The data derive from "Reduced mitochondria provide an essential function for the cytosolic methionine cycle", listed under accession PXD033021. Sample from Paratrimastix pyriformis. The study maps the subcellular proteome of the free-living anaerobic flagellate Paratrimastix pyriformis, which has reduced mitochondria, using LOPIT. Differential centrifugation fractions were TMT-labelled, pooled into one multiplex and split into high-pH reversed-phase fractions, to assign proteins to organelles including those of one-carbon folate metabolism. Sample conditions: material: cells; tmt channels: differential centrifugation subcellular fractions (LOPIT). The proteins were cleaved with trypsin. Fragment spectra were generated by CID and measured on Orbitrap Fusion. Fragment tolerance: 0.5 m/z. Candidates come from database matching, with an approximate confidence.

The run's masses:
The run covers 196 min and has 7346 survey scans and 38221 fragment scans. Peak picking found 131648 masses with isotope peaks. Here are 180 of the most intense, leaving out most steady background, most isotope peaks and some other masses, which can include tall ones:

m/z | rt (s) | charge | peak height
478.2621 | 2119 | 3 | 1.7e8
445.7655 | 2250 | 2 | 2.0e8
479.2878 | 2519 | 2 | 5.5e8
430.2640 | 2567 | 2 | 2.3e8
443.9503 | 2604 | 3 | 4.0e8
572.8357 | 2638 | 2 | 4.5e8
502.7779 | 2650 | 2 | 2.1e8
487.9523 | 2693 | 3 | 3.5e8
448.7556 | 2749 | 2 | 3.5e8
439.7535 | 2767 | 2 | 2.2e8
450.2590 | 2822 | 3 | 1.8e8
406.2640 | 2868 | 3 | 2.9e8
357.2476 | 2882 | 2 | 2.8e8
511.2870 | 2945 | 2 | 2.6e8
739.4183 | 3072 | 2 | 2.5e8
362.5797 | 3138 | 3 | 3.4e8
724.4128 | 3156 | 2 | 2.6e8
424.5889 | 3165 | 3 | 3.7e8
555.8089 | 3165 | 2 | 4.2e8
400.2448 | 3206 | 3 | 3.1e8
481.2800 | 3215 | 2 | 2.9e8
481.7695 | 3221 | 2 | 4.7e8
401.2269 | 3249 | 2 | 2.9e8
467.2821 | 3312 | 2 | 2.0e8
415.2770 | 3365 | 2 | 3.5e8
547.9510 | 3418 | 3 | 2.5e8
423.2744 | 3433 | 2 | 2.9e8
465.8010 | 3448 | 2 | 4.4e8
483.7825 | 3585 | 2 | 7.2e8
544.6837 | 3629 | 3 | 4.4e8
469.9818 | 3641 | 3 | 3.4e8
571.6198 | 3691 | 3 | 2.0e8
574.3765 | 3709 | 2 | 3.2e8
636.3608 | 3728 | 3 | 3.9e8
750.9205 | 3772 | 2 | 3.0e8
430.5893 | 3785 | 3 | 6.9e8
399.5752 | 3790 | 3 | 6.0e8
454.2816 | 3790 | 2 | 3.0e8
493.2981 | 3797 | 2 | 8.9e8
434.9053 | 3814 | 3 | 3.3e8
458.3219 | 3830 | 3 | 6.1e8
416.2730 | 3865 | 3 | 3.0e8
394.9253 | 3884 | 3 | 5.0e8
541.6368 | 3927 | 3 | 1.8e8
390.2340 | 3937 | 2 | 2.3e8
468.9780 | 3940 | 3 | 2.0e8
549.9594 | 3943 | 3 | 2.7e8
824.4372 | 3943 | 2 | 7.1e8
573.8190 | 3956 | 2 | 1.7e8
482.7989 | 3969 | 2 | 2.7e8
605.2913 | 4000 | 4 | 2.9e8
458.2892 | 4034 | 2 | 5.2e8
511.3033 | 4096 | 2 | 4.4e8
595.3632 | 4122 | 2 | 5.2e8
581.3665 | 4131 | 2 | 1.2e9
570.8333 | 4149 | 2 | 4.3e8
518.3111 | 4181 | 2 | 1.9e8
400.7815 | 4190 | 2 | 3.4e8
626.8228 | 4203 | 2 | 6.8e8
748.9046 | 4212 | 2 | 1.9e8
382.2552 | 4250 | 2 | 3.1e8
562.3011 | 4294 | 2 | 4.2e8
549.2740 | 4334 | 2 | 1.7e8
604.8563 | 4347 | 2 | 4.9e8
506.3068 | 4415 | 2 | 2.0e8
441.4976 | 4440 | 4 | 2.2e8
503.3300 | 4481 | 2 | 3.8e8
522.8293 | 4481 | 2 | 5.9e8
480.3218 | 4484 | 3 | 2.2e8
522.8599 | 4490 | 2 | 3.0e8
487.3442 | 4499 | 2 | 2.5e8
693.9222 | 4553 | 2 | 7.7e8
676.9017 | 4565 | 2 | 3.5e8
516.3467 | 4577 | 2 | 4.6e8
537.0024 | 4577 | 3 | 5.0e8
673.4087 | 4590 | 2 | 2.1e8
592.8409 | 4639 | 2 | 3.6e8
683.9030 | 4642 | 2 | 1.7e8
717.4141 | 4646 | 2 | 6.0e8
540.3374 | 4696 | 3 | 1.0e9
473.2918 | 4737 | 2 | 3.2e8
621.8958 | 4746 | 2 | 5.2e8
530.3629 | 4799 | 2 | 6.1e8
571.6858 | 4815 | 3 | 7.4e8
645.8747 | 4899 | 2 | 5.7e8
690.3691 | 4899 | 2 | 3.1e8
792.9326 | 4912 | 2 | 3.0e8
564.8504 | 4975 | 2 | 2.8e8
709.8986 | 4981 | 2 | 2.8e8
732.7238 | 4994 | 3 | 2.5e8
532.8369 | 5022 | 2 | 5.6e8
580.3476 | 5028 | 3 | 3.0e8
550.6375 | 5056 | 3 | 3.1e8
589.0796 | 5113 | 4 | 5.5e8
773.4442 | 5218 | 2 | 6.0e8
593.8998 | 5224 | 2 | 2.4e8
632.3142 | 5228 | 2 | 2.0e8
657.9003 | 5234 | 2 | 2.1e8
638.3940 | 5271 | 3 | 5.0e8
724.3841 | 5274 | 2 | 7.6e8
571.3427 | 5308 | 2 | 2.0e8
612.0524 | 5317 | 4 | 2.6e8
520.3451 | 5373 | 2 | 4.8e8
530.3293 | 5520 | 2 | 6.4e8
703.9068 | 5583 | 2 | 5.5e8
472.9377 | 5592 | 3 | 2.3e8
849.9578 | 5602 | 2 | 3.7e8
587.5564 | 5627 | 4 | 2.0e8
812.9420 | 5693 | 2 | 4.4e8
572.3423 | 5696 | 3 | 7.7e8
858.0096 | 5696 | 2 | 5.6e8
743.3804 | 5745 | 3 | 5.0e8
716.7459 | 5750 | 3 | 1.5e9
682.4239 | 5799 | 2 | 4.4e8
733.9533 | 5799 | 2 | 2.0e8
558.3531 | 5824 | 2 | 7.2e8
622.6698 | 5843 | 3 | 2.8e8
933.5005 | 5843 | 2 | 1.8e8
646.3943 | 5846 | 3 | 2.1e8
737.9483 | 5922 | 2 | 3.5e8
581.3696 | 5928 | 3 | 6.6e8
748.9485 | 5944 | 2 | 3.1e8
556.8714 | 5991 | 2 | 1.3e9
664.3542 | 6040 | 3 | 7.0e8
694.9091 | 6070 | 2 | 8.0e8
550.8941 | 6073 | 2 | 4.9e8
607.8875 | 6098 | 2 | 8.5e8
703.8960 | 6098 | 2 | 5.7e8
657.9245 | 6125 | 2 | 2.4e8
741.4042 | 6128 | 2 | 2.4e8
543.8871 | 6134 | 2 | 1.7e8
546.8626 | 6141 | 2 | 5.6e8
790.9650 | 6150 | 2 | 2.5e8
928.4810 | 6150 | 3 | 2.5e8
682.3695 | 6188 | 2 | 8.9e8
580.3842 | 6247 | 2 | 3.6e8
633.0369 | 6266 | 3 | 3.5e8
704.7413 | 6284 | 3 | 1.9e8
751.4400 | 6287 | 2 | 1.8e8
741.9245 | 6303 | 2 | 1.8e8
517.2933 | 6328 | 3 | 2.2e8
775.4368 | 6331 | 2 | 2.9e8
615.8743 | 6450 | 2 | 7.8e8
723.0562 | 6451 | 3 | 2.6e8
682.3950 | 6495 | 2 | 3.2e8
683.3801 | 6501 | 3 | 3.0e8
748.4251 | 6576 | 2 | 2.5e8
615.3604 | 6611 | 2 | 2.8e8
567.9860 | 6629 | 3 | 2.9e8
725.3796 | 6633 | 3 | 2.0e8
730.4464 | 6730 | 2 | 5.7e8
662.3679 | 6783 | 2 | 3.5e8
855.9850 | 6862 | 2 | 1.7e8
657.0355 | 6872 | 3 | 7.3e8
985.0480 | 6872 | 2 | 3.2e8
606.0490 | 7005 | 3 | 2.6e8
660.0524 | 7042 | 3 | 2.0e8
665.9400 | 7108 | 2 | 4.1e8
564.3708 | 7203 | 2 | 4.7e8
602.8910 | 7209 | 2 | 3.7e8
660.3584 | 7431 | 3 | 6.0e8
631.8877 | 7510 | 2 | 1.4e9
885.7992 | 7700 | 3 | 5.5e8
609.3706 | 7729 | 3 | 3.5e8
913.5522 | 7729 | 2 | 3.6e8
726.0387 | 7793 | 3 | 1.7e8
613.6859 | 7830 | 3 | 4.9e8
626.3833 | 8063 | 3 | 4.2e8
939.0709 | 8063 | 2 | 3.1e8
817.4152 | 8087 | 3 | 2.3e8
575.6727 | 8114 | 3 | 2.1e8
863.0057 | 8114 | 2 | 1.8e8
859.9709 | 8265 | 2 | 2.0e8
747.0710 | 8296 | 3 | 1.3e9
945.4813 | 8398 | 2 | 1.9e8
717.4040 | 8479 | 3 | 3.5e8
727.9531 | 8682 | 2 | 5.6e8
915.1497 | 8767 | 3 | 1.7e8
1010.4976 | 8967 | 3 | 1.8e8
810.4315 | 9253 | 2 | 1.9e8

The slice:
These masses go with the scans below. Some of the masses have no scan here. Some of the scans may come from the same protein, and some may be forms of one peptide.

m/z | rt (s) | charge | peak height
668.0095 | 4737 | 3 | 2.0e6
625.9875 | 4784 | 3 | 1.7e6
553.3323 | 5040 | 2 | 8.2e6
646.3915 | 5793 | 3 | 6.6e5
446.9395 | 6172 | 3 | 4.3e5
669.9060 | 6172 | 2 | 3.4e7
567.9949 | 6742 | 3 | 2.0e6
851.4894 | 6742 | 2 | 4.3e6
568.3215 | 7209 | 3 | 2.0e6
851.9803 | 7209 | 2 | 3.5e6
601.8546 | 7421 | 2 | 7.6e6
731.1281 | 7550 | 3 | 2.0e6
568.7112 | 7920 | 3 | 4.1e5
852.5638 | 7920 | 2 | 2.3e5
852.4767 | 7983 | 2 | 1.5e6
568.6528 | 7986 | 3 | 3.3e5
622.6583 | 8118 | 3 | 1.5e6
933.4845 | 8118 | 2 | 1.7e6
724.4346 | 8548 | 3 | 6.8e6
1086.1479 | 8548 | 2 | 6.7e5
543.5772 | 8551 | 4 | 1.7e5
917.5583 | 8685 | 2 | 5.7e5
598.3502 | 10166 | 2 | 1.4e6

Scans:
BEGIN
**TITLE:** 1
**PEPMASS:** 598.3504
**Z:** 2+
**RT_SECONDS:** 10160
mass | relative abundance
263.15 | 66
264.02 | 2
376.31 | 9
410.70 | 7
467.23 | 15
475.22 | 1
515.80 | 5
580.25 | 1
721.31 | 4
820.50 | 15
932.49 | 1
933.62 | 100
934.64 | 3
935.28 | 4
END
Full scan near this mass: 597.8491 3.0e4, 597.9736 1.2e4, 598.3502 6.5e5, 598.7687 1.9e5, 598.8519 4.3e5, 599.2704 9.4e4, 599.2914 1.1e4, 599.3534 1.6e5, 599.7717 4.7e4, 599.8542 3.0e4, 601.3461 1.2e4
Peaks accounted for: y2 +PF 263.15, y3 +L 376.31, b5 721.31, b6 +V 820.50, b7 +L 933.62, b7 13C 934.64
Top hit: [TMT6plex]-FSGSIVLPF
Estimated probability: 90%

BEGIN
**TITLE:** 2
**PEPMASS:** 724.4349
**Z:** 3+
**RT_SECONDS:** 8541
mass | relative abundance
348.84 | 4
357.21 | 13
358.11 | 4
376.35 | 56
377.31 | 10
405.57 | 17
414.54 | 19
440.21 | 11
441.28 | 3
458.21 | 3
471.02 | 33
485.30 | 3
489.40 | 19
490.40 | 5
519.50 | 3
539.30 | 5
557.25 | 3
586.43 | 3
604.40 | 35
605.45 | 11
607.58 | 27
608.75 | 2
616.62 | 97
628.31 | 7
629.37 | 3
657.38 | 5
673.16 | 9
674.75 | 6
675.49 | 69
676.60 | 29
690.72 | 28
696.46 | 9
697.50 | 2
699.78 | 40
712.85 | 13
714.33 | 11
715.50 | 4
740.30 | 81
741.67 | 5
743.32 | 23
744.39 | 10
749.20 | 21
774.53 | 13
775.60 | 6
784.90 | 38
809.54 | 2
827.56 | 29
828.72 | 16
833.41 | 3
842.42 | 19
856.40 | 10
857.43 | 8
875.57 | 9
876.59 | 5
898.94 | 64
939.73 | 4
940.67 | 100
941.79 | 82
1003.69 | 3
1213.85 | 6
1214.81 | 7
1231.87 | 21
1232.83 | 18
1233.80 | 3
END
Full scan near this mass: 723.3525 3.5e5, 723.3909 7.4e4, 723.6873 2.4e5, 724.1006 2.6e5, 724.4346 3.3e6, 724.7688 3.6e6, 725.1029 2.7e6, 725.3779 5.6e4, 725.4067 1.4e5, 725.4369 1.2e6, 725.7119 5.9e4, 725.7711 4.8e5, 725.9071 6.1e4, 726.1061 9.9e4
Peaks accounted for: y1 +K[TMT6plex] 376.35, y2 +L 489.40, y3 +D 604.40, y4 +A 675.49, y5 +V 774.53, y6 +T 875.57, y7 +Q 1003.69, y9 +PM 1231.87, y9++ 616.62, y10++ +I 673.16, b3 +[TMT6plex]-LAA 485.30, b7 827.56, b8 +I 940.67, b8++ 471.02, b9++ +P 519.50, b12++ +MQT 699.78, b13++ +V 749.20, b14++ +A 784.90, b15++ +D 842.42, b16++ +L 898.94, y3-H2O 586.43, y4-H2O 657.38, y9-H2O++ 607.58, b6-H2O 696.46, b7-H2O 809.54, b12-H2O++ 690.72, b13-H2O++ 740.30, b7++ or b2 414.54, y1 13C 377.31, y2 13C 490.40, y3 13C 605.45, y4 13C 676.60, b6-H2O 13C 697.50, b7 13C 828.72, y6 13C 876.59, y9 13C 1232.83
Top hit: [TMT6plex]-LAAAGTIIPMQTVADLK[TMT6plex]
Estimated probability: 99%

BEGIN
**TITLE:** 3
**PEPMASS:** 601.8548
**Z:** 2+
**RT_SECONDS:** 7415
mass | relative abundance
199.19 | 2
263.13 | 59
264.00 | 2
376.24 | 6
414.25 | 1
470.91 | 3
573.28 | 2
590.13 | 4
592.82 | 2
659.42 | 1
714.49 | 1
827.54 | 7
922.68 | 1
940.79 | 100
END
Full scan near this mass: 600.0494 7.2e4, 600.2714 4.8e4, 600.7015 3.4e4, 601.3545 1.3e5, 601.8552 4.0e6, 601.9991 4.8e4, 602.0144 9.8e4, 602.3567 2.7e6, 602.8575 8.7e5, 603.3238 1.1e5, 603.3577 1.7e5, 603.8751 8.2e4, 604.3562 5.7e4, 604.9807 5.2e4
Against scan 2, the neutral mass is about 968.59 Da lighter. Shared peaks include scan 2's b7 and b8. Moved by the same mass: that scan's y9 to 263.13 (y2 here).
Peaks accounted for: y2 +PM[Oxidation] 263.13, y3 +I 376.24, b2 +[TMT6plex]-LA 414.25, b6 714.49, b7 +I 827.54, b8 +I 940.79, b8-H2O 922.68
Top hit: [TMT6plex]-LAAAGTIIPM[Oxidation]
Estimated probability: 99%

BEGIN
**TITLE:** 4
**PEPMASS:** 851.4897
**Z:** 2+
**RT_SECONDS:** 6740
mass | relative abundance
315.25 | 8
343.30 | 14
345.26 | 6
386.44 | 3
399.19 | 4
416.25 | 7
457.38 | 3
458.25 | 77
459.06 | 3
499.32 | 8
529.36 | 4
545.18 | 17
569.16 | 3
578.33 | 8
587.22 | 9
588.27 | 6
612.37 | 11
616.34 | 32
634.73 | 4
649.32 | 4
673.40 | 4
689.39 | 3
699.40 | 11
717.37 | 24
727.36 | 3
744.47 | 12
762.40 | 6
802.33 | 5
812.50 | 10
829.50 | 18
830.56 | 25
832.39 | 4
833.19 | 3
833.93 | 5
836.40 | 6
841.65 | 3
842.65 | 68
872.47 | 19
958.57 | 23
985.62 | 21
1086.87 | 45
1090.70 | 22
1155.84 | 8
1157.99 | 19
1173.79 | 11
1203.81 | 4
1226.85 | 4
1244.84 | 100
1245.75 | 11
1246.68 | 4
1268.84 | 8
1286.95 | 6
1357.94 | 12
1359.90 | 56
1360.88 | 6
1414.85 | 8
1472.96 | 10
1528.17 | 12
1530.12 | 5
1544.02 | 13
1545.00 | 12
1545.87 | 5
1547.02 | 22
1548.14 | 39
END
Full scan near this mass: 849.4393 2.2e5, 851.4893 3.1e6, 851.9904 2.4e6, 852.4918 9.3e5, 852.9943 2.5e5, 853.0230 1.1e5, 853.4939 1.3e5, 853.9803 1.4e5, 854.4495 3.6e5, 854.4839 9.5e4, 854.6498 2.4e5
Peaks accounted for: y3 +GIR 345.26, y4 +A 416.25, y5 +I 529.36, y7 +QS 744.47, y8 +Q 872.47, y9 +L 985.62, y10 +T 1086.87, y11 +A 1157.99, y12 +S 1244.84, y13 +D 1359.90, b1 +[TMT6plex]-I 343.30, b2 +D 458.25, b3 +S 545.18, b5 +AT 717.37, b6 +L 830.56, b7 +Q 958.57, b9 +QS 1173.79, b10 +I 1286.95, b11 +A 1357.94, b12 +G 1414.85, y4-NH3 399.19, y7-NH3 727.36, y12-H2O 1226.85, b5-H2O 699.40, b6-H2O 812.50, b9-H2O 1155.84, b10-H2O 1268.84, a1 315.25, a5 689.39, y6 or b4 616.34, precursor-H2O++ 842.65, b2 13C 459.06, y12 13C 1245.75, y13 13C 1360.88
Top hit: [TMT6plex]-IDSATLQQSIAGIR
Estimated probability: 99%

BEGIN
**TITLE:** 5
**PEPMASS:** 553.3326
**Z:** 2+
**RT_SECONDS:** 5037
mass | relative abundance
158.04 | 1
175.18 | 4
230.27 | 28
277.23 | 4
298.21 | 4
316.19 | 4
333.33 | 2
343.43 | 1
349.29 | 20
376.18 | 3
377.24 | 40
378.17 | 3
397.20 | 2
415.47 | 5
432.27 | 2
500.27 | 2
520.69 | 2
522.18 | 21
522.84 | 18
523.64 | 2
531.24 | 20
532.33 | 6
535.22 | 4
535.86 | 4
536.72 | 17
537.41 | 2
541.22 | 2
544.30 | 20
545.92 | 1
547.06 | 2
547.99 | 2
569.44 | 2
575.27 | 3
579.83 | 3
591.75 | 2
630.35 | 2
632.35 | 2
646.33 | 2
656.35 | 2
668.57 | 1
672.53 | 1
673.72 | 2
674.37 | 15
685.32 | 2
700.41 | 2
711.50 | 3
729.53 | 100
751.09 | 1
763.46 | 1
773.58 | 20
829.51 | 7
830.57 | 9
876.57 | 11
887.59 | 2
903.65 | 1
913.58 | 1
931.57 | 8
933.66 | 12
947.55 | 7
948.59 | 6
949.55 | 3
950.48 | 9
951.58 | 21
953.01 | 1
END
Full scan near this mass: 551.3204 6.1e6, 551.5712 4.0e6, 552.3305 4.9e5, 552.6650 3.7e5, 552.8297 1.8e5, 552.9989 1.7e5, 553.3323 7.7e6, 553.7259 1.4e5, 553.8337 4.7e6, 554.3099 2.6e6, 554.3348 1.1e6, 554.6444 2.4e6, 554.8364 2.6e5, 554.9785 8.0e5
Peaks accounted for: y1 +R 175.18, y3 +GT 333.33, y4 +V 432.27, y5 +V 531.24, y7 +PT 729.53, b1 +[TMT6plex]-F 377.24, b3 +PT 575.27, b4 +V 674.37, b5 +V 773.58, b6 +G 830.57, b7 +T 931.57, y3-NH3 316.19, y7-H2O 711.50, a1 349.29, a4 646.33, precursor-H2O++ 544.30, b1 13C 378.17, y5 13C 532.33
Top hit: [TMT6plex]-FPTVVGTR
Estimated probability: 99%

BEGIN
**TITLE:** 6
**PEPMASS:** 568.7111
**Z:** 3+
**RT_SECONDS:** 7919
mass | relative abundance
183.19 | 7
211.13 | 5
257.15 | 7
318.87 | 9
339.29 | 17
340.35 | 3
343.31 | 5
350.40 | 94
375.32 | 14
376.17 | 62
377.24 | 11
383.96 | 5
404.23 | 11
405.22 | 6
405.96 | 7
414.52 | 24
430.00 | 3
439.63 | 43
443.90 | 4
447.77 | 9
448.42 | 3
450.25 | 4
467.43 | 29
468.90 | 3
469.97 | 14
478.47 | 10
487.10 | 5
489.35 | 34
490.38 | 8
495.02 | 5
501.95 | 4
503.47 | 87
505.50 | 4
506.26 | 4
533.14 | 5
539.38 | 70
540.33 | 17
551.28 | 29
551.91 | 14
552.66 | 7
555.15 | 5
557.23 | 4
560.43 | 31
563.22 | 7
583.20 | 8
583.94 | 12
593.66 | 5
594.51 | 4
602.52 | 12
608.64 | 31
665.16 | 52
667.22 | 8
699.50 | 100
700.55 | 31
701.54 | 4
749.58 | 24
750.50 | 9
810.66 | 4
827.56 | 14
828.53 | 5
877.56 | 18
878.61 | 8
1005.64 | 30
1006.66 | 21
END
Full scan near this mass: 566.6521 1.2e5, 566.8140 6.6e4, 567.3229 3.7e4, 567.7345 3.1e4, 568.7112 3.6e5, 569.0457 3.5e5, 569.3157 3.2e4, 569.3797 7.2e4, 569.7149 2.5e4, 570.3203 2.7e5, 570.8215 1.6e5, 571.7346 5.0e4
Peaks accounted for: y1 +K[TMT6plex] 376.17, y2 +L 489.35, y3 +L 602.52, y4 +P 699.50, y4++ 350.40, y5 +Q 827.56, y5++ 414.52, y6++ +Q 478.47, y8++ +PL 583.20, b1 +[TMT6plex]-L 343.31, b3 +PV 539.38, b4++ +P 318.87, b5 +L 749.58, b5++ 375.32, b6 +Q 877.56, b6++ 439.63, b7 +Q 1005.64, b7++ 503.47, b8++ +P 551.91, b9++ +L 608.64, b10++ +L 665.16, y1 13C 377.24, y2 13C 490.38, b3 13C 540.33, y4 13C 700.55, b5 13C 750.50, y5 13C 828.53, b6 13C 878.61, b7 13C 1006.66
Top hit: [TMT6plex]-LPVPLQQPLLK[TMT6plex]
Estimated probability: 99%

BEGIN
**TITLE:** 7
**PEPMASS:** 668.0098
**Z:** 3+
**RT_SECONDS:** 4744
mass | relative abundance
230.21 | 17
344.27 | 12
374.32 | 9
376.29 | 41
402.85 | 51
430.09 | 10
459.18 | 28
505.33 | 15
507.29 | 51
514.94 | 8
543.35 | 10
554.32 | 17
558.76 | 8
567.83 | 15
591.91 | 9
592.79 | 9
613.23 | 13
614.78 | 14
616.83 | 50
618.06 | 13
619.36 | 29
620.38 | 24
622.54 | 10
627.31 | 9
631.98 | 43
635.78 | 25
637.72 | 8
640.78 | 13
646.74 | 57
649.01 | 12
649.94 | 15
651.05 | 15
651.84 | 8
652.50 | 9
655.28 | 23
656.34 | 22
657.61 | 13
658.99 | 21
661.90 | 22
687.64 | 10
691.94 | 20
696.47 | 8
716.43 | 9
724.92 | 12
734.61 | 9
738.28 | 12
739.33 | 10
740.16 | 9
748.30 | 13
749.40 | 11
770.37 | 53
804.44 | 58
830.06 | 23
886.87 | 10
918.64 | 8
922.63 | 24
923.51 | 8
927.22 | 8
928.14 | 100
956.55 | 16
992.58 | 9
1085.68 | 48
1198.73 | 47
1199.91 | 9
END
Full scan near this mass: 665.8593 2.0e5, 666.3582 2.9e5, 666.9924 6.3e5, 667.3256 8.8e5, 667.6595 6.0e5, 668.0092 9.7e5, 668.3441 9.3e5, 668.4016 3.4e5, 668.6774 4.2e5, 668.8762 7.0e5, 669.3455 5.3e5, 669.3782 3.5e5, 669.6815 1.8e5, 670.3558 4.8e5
Peaks accounted for: y1 +K[TMT6plex] 376.29, y2 +M 507.29, y4 +HC[Carbamidomethyl] 804.44, y4++ 402.85, y8++ 616.83, y10++ +TD 724.92, y12++ +PI 830.06, b1 +[TMT6plex]-N 344.27, b3 +PI 554.32, b5 +TD 770.37, b7 +GE 956.55, b8 +E 1085.68, b8++ 543.35, b9 +I 1198.73, b11++ +HC[Carbamidomethyl] 748.30, b9 13C 1199.91
Top hit: [TMT6plex]-NPITDGEEIHC[Carbamidomethyl]MK[TMT6plex]
Estimated probability: 99%

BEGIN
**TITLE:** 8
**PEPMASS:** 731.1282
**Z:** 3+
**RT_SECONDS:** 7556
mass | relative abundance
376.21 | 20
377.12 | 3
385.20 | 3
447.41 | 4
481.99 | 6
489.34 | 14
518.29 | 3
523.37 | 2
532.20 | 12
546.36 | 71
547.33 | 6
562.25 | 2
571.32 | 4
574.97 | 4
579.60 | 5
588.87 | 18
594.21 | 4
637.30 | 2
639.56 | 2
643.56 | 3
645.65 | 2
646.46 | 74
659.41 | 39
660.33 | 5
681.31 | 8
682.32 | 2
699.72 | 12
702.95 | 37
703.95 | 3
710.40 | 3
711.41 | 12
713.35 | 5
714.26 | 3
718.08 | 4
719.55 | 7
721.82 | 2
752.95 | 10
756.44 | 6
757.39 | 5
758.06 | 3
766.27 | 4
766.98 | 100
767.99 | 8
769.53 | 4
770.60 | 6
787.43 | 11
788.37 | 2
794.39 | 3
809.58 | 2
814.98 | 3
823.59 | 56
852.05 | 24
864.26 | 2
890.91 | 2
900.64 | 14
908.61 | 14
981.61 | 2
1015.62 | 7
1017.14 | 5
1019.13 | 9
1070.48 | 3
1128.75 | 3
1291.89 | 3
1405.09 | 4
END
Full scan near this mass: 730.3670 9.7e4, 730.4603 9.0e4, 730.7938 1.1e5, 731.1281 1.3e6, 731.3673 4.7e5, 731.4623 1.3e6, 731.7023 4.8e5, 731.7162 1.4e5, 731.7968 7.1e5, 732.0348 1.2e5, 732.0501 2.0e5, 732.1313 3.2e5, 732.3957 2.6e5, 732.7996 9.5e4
Peaks accounted for: y1 +K[TMT6plex] 376.21, y2 +L 489.34, y3 +G 546.36, y4 +I 659.41, y5 +Q 787.43, y6 +L 900.64, y7 +D 1015.62, y8 +I 1128.75, b5++ 532.20, b6++ +I 588.87, b7 +D 1291.89, b7++ 646.46, b8++ +L 702.95, b9++ +Q 766.98, b10++ +I 823.59, b11++ +G 852.05, b12++ +L 908.61, y5-H2O 769.53, y1 13C 377.12, y3 13C 547.33, y4 13C 660.33, y5 13C 788.37
Top hit: [TMT6plex]-K[TMT6plex]FVETIDLQIGLK[TMT6plex]
Estimated probability: 99%

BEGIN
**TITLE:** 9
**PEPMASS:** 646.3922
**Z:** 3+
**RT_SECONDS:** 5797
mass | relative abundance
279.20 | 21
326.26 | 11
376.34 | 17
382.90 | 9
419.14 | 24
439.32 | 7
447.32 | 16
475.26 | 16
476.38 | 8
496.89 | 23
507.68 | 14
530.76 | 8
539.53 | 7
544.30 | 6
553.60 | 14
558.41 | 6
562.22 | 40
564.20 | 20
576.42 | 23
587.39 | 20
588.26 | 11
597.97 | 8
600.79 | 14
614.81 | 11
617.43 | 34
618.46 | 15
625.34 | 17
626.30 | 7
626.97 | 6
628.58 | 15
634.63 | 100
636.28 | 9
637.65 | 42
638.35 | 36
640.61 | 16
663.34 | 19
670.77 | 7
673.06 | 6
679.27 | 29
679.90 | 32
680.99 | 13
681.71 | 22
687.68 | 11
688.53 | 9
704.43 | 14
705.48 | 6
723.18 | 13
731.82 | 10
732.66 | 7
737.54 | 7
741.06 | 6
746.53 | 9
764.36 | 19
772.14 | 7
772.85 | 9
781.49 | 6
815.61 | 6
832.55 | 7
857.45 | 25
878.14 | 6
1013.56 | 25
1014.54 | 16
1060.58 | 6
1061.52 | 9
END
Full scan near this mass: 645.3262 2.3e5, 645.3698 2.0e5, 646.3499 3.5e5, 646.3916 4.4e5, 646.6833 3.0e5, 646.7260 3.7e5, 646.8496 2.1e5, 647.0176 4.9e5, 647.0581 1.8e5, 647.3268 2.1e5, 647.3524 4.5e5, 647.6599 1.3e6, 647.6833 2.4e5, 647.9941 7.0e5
Peaks accounted for: nothing assigned
Top hit: no reliable match

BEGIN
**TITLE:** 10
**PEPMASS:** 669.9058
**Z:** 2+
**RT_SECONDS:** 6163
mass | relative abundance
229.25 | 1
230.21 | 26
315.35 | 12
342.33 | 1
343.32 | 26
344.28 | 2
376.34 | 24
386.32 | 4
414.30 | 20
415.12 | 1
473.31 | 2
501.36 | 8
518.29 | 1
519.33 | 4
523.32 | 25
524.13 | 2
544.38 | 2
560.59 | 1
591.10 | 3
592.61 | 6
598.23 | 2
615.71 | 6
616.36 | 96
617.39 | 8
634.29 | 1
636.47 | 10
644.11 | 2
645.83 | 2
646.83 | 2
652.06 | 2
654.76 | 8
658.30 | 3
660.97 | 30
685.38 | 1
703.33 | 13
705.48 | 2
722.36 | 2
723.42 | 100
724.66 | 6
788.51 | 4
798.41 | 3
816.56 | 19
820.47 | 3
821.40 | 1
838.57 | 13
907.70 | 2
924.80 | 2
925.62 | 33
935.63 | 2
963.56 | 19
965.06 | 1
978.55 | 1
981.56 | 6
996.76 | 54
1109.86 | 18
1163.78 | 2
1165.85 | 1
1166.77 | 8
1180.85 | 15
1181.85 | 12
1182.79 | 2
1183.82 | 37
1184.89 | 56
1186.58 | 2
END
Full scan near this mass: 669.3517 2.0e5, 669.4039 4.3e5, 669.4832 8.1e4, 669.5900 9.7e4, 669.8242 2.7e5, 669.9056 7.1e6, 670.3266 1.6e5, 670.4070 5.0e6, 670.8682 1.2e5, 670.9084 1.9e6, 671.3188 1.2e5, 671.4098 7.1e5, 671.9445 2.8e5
Peaks accounted for: y1 +K[TMT6plex] 376.34, y2 +F 523.32, y3 +L 636.47, y4 +S 723.42, y5 +D 838.57, y6 +S 925.62, y7 +A 996.76, b1 +[TMT6plex]-L 343.32, b2 +A 414.30, b3 +S 501.36, b4 +D 616.36, b5 +S 703.33, b6 +L 816.56, b7 +F 963.56, y4-H2O 705.48, y5-H2O 820.47, y7-H2O 978.55, b4-H2O 598.23, b5-H2O 685.38, b6-H2O 798.41, a1 315.35, a2 386.32, a3 473.31, a6 788.51, a7 935.63, precursor-H2O++ 660.97, b2 13C 415.12, y2 13C 524.13, b4 13C 617.39
Top hit: [TMT6plex]-LASDSLFK[TMT6plex]
Estimated probability: 99%

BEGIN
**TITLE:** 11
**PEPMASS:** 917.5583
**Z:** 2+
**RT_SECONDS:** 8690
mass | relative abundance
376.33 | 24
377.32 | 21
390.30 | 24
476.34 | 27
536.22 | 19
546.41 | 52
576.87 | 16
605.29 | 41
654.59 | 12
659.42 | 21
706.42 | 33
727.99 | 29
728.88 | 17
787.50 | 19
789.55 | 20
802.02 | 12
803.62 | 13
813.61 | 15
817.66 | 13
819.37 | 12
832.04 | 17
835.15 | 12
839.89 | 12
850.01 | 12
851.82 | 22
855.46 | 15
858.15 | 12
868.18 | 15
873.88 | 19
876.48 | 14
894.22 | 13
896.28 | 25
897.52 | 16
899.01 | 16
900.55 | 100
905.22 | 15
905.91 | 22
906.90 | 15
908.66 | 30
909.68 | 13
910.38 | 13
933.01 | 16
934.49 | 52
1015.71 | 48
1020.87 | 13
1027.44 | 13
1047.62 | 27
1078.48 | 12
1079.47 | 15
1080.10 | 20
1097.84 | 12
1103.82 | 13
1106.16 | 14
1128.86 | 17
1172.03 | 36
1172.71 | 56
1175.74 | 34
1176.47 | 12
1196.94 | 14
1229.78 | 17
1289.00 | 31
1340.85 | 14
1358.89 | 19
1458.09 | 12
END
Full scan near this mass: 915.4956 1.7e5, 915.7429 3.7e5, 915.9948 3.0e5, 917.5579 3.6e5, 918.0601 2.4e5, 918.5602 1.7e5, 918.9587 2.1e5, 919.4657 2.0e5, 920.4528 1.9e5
Relative to scan 8, this peptide measures about 357.26 Da lighter. Shared peaks include that scan's y1, y3, y4, y5, y6, y7 and y8. Shifted by that mass: scan 8's b7 to 934.49 (b6 here).
Peaks accounted for: y1 +K[TMT6plex] 376.33, y3 +GL 546.41, y4 +I 659.42, y5 +Q 787.50, y6 +L 900.55, y7 +D 1015.71, y8 +I 1128.86, y9 +T 1229.78, y10 +E 1358.89, b2 +[TMT6plex]-FV 476.34, b3 +E 605.29, b4 +T 706.42, b5 +I 819.37, b6 +D 934.49, b7 +L 1047.62, b8 +Q 1175.74, y10-H2O 1340.85, precursor-H2O++ 908.66
Top hit: [TMT6plex]-FVETIDLQIGLK[TMT6plex]
Estimated probability: 99%

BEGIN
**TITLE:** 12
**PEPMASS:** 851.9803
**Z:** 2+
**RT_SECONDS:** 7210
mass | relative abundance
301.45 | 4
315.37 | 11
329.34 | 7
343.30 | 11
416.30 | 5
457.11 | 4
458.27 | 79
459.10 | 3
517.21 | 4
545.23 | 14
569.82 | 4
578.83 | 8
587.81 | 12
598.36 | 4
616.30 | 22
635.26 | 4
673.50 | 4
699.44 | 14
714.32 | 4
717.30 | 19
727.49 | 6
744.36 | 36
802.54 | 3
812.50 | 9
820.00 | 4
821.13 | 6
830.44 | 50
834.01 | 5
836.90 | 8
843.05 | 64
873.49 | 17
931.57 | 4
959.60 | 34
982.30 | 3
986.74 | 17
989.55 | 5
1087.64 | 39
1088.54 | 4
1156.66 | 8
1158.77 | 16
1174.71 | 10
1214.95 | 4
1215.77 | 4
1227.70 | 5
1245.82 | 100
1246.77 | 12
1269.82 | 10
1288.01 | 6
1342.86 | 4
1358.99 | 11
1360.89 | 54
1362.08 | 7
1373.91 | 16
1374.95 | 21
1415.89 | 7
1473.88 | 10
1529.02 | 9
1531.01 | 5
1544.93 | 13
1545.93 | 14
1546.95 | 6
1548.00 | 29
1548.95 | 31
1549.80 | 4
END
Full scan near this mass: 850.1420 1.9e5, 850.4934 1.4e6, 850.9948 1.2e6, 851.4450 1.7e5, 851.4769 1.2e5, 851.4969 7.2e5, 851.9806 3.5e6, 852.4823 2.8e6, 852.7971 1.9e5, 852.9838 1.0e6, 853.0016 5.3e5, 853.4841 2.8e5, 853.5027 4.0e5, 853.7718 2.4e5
Compared with scan 4, the neutral mass is about 0.98 Da heavier. Shared peaks include scan 4's b1, b2, b3, b5, b6, y4 and y7.
Peaks accounted for: y4 416.30, y7 +QSI 744.36, y8 +Q[Deamidated] 873.49, y9 +L 986.74, y10 +T 1087.64, y11 +A 1158.77, y12 +S 1245.82, y13 +D 1360.89, b1 +[TMT6plex]-I 343.30, b2 +D 458.27, b3 +S 545.23, b5 +AT 717.30, b6 +L 830.44, b7 +Q[Deamidated] 959.60, b9 +QS 1174.71, b11 +IA 1358.99, b12 +G 1415.89, b13 +I 1529.02, y7-NH3 727.49, y12-H2O 1227.70, y13-H2O 1342.86, b5-H2O 699.44, b6-H2O 812.50, b9-H2O 1156.66, b10-H2O 1269.82, a1 315.37, a3 517.21, a6 802.54, a7 931.57, b4 or y6 616.30, precursor-H2O++ 843.05, b2 13C 459.10, y10 13C 1088.54, y12 13C 1246.77, y13 13C 1362.08
Top hit: [TMT6plex]-IDSATLQ[Deamidated]QSIAGIR
Estimated probability: 99%

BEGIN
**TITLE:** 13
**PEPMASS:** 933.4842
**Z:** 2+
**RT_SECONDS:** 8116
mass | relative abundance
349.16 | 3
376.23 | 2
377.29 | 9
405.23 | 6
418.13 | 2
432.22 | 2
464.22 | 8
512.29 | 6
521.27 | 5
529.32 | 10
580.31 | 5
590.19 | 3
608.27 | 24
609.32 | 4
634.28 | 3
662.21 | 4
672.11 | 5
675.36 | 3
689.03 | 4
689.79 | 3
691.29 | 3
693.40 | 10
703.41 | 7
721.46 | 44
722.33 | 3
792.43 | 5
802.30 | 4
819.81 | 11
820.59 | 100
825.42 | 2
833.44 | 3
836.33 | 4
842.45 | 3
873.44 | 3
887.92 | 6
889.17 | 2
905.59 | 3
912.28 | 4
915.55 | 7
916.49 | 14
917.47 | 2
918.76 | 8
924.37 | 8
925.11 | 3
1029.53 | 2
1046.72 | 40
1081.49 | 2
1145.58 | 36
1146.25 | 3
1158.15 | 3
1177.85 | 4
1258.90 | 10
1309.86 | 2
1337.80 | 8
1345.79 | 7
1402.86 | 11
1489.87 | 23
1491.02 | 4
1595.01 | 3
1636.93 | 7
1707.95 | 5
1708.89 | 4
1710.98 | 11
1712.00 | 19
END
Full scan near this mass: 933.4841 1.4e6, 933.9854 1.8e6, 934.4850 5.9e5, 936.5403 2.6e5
Against scan 1, the neutral mass is about 670.27 Da heavier. The peaks in common include scan 1's b5 and b6. Moved by the same mass: scan 1's y3 to 1046.72 (y8 here).
Peaks accounted for: y3 +C[Carbamidomethyl]PR 432.22, y4 +P 529.32, y6 +FC[Carbamidomethyl] 836.33, y8 +LP 1046.72, y9 +V 1145.58, y10 +I 1258.90, y11 +S 1345.79, y12 +G 1402.86, y13 +S 1489.87, b1 +[TMT6plex]-F 377.29, b2 +S 464.22, b3 +G 521.27, b4 +S 608.27, b5 +I 721.46, b6 +V 820.59, b9 +LPF 1177.85, b10 +C[Carbamidomethyl] 1337.80, b12 +PC[Carbamidomethyl] 1595.01, y4-NH3 512.29, y7-NH3 916.49, y8-NH3 1029.53, b5-H2O 703.41, a4 580.31, a5 693.40, a6 792.43, a10 1309.86, precursor-H2O++ 924.37, b4 13C 609.32, b5 13C 722.33, y7-NH3 13C 917.47, y13 13C 1491.02
Top hit: [TMT6plex]-FSGSIVLPFC[Carbamidomethyl]PC[Carbamidomethyl]PR
Estimated probability: 98%

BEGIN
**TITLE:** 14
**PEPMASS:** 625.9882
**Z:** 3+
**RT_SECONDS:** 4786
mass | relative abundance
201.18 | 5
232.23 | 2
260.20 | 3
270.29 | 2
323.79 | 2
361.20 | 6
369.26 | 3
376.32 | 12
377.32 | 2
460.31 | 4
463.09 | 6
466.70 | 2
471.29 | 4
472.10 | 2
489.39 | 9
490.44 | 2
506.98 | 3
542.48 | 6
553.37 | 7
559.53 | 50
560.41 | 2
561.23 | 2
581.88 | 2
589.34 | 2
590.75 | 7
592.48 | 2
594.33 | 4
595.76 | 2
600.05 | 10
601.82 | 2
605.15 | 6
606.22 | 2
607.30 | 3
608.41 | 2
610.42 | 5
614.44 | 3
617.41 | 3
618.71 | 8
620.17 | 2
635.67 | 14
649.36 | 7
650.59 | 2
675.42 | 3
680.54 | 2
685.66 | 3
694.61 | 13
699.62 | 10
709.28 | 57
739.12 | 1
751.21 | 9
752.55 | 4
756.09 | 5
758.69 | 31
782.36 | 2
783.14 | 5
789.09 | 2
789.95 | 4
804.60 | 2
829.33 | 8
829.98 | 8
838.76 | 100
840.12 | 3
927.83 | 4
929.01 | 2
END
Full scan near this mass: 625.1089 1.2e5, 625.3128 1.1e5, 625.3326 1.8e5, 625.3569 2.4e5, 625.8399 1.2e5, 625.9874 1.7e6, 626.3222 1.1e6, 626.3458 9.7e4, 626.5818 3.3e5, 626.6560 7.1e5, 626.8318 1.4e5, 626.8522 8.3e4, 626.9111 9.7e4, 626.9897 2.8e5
Peaks accounted for: y1 +K[TMT6plex] 376.32, y2 +I 489.39, y4 +GE 675.42, y7++ +AHE 506.98, y8++ +A 542.48, y9++ +D 600.05, y10++ +A 635.67, y11++ +F 709.28, y12++ +V 758.69, y13++ +C[Carbamidomethyl] 838.76, y13+++ 559.53, b2 +TV 201.18, b3 +C[Carbamidomethyl] 361.20, b4 +V 460.31, b5 +F 607.30, b13++ 694.61, b14++ +I 751.21, y13-H2O++ 829.33, b5-H2O 589.34, y1 13C 377.32, y2 13C 490.44, b5 13C 608.41
Top hit: TVC[Carbamidomethyl]VFADAAHEGEIK[TMT6plex]
Estimated probability: 99%

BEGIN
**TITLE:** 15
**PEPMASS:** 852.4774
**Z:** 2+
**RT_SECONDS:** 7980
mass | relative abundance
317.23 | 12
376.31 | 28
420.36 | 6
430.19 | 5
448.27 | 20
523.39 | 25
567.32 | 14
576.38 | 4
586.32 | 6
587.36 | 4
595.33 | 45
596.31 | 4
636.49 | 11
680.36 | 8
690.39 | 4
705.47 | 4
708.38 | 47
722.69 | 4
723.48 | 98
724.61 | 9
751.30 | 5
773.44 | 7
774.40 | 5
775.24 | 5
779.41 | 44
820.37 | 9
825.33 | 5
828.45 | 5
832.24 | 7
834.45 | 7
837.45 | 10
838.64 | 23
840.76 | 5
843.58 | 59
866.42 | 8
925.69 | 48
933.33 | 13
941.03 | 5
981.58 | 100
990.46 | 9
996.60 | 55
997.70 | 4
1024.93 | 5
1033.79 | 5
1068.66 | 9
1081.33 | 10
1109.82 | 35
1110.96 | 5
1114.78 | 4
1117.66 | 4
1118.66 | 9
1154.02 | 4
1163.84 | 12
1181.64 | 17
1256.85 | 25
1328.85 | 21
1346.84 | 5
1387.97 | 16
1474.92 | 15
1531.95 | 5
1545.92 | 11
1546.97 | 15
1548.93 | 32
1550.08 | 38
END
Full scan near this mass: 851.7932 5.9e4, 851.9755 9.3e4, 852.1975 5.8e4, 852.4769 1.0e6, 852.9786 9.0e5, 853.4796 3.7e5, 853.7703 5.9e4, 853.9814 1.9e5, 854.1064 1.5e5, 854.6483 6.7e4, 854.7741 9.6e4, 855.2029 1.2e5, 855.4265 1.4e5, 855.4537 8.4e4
Compared with scan 10, this peptide measures about 365.14 Da heavier. Recurring here: that scan's y1, y2, y3, y4, y5, y6 and y7. Shifted by that mass: scan 10's b1 to 708.38 (b4 here), b2 to 779.41 (b5 here), b3 to 866.42 (b6 here), b4 to 981.58 (b7 here), b5 to 1068.66 (b8 here).
Peaks accounted for: y1 +K[TMT6plex] 376.31, y2 +F 523.39, y3 +L 636.49, y4 +S 723.48, y5 +D 838.64, y6 +S 925.69, y7 +A 996.60, y8 +L 1109.82, y9 +F 1256.85, y10 +M 1387.97, b1 +[TMT6plex]-S 317.23, b2 +M 448.27, b3 +F 595.33, b4 +L 708.38, b5 +A 779.41, b6 +S 866.42, b7 +D 981.58, b8 +S 1068.66, b9 +L 1181.64, b10 +F 1328.85, y4-H2O 705.47, b2-H2O 430.19, b4-H2O 690.39, a2 420.36, a3 567.32, a4 680.36, precursor-H2O++ 843.58, b3 13C 596.31, y4 13C 724.61, y7 13C 997.70, y8 13C 1110.96
Top hit: [TMT6plex]-SMFLASDSLFK[TMT6plex]
Estimated probability: 99%

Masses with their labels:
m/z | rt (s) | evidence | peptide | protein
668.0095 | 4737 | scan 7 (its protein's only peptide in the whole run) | [TMT6plex]-NPITDGEEIHC[Carbamidomethyl]MK[TMT6plex] | Uncharacterized protein (A0ABQ8UBU1) (rests on one peptide)
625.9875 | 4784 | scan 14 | TVC[Carbamidomethyl]VFADAAHEGEIK[TMT6plex] | 60S ribosomal protein L10a (A0ABQ8UKK6)
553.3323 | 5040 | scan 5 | [TMT6plex]-FPTVVGTR | 60S ribosomal protein L10a (A0ABQ8UKK6)
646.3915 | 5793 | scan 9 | unknown | -
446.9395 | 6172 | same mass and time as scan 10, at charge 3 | [TMT6plex]-LASDSLFK[TMT6plex] | 60S ribosomal protein L10a (A0ABQ8UKK6)
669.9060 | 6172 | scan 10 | [TMT6plex]-LASDSLFK[TMT6plex] | 60S ribosomal protein L10a (A0ABQ8UKK6)
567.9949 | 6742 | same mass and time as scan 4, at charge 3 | [TMT6plex]-IDSATLQQSIAGIR | 60S ribosomal protein L10a (A0ABQ8UKK6)
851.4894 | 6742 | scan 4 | [TMT6plex]-IDSATLQQSIAGIR | 60S ribosomal protein L10a (A0ABQ8UKK6)
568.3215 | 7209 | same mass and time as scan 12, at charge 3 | [TMT6plex]-IDSATLQ[Deamidated]QSIAGIR | 60S ribosomal protein L10a (A0ABQ8UKK6)
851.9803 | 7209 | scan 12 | [TMT6plex]-IDSATLQ[Deamidated]QSIAGIR | 60S ribosomal protein L10a (A0ABQ8UKK6)
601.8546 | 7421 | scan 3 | [TMT6plex]-LAAAGTIIPM[Oxidation] | 60S ribosomal protein L10a (A0ABQ8UKK6)
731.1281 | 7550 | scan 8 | [TMT6plex]-K[TMT6plex]FVETIDLQIGLK[TMT6plex] | 60S ribosomal protein L10a (A0ABQ8UKK6)
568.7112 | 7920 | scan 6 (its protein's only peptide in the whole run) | [TMT6plex]-LPVPLQQPLLK[TMT6plex] | Adenylyltransferase and sulfurtransferase MOCS3-1 (A0ABQ8U341) (rests on one peptide)
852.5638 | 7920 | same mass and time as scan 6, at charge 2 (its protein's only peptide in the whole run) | [TMT6plex]-LPVPLQQPLLK[TMT6plex] | Adenylyltransferase and sulfurtransferase MOCS3-1 (A0ABQ8U341) (rests on one peptide)
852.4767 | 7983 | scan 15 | [TMT6plex]-SMFLASDSLFK[TMT6plex] | 60S ribosomal protein L10a (A0ABQ8UKK6)
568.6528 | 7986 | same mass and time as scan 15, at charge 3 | [TMT6plex]-SMFLASDSLFK[TMT6plex] | 60S ribosomal protein L10a (A0ABQ8UKK6)
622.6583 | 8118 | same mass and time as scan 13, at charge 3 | [TMT6plex]-FSGSIVLPFC[Carbamidomethyl]PC[Carbamidomethyl]PR | 60S ribosomal protein L10a (A0ABQ8UKK6)
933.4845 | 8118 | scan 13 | [TMT6plex]-FSGSIVLPFC[Carbamidomethyl]PC[Carbamidomethyl]PR | 60S ribosomal protein L10a (A0ABQ8UKK6)
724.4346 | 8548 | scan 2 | [TMT6plex]-LAAAGTIIPMQTVADLK[TMT6plex] | 60S ribosomal protein L10a (A0ABQ8UKK6)
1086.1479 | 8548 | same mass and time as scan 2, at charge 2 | [TMT6plex]-LAAAGTIIPMQTVADLK[TMT6plex] | 60S ribosomal protein L10a (A0ABQ8UKK6)
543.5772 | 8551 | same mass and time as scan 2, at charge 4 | [TMT6plex]-LAAAGTIIPMQTVADLK[TMT6plex] | 60S ribosomal protein L10a (A0ABQ8UKK6)
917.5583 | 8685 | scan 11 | [TMT6plex]-FVETIDLQIGLK[TMT6plex] | 60S ribosomal protein L10a (A0ABQ8UKK6)
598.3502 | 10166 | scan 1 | [TMT6plex]-FSGSIVLPF | 60S ribosomal protein L10a (A0ABQ8UKK6)

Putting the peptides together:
- Scans 1, 2, 3, 4, 5, 8, 10, 11, 12, 13, 14 and 15: 11 peptides of 60S ribosomal protein L10a (PAPYR_5675, A0ABQ8UKK6). These scans cover residues 4-17, 26-38, 48-61, 63-77, 79-95, 112-122 and 138-145 of its 221 residues.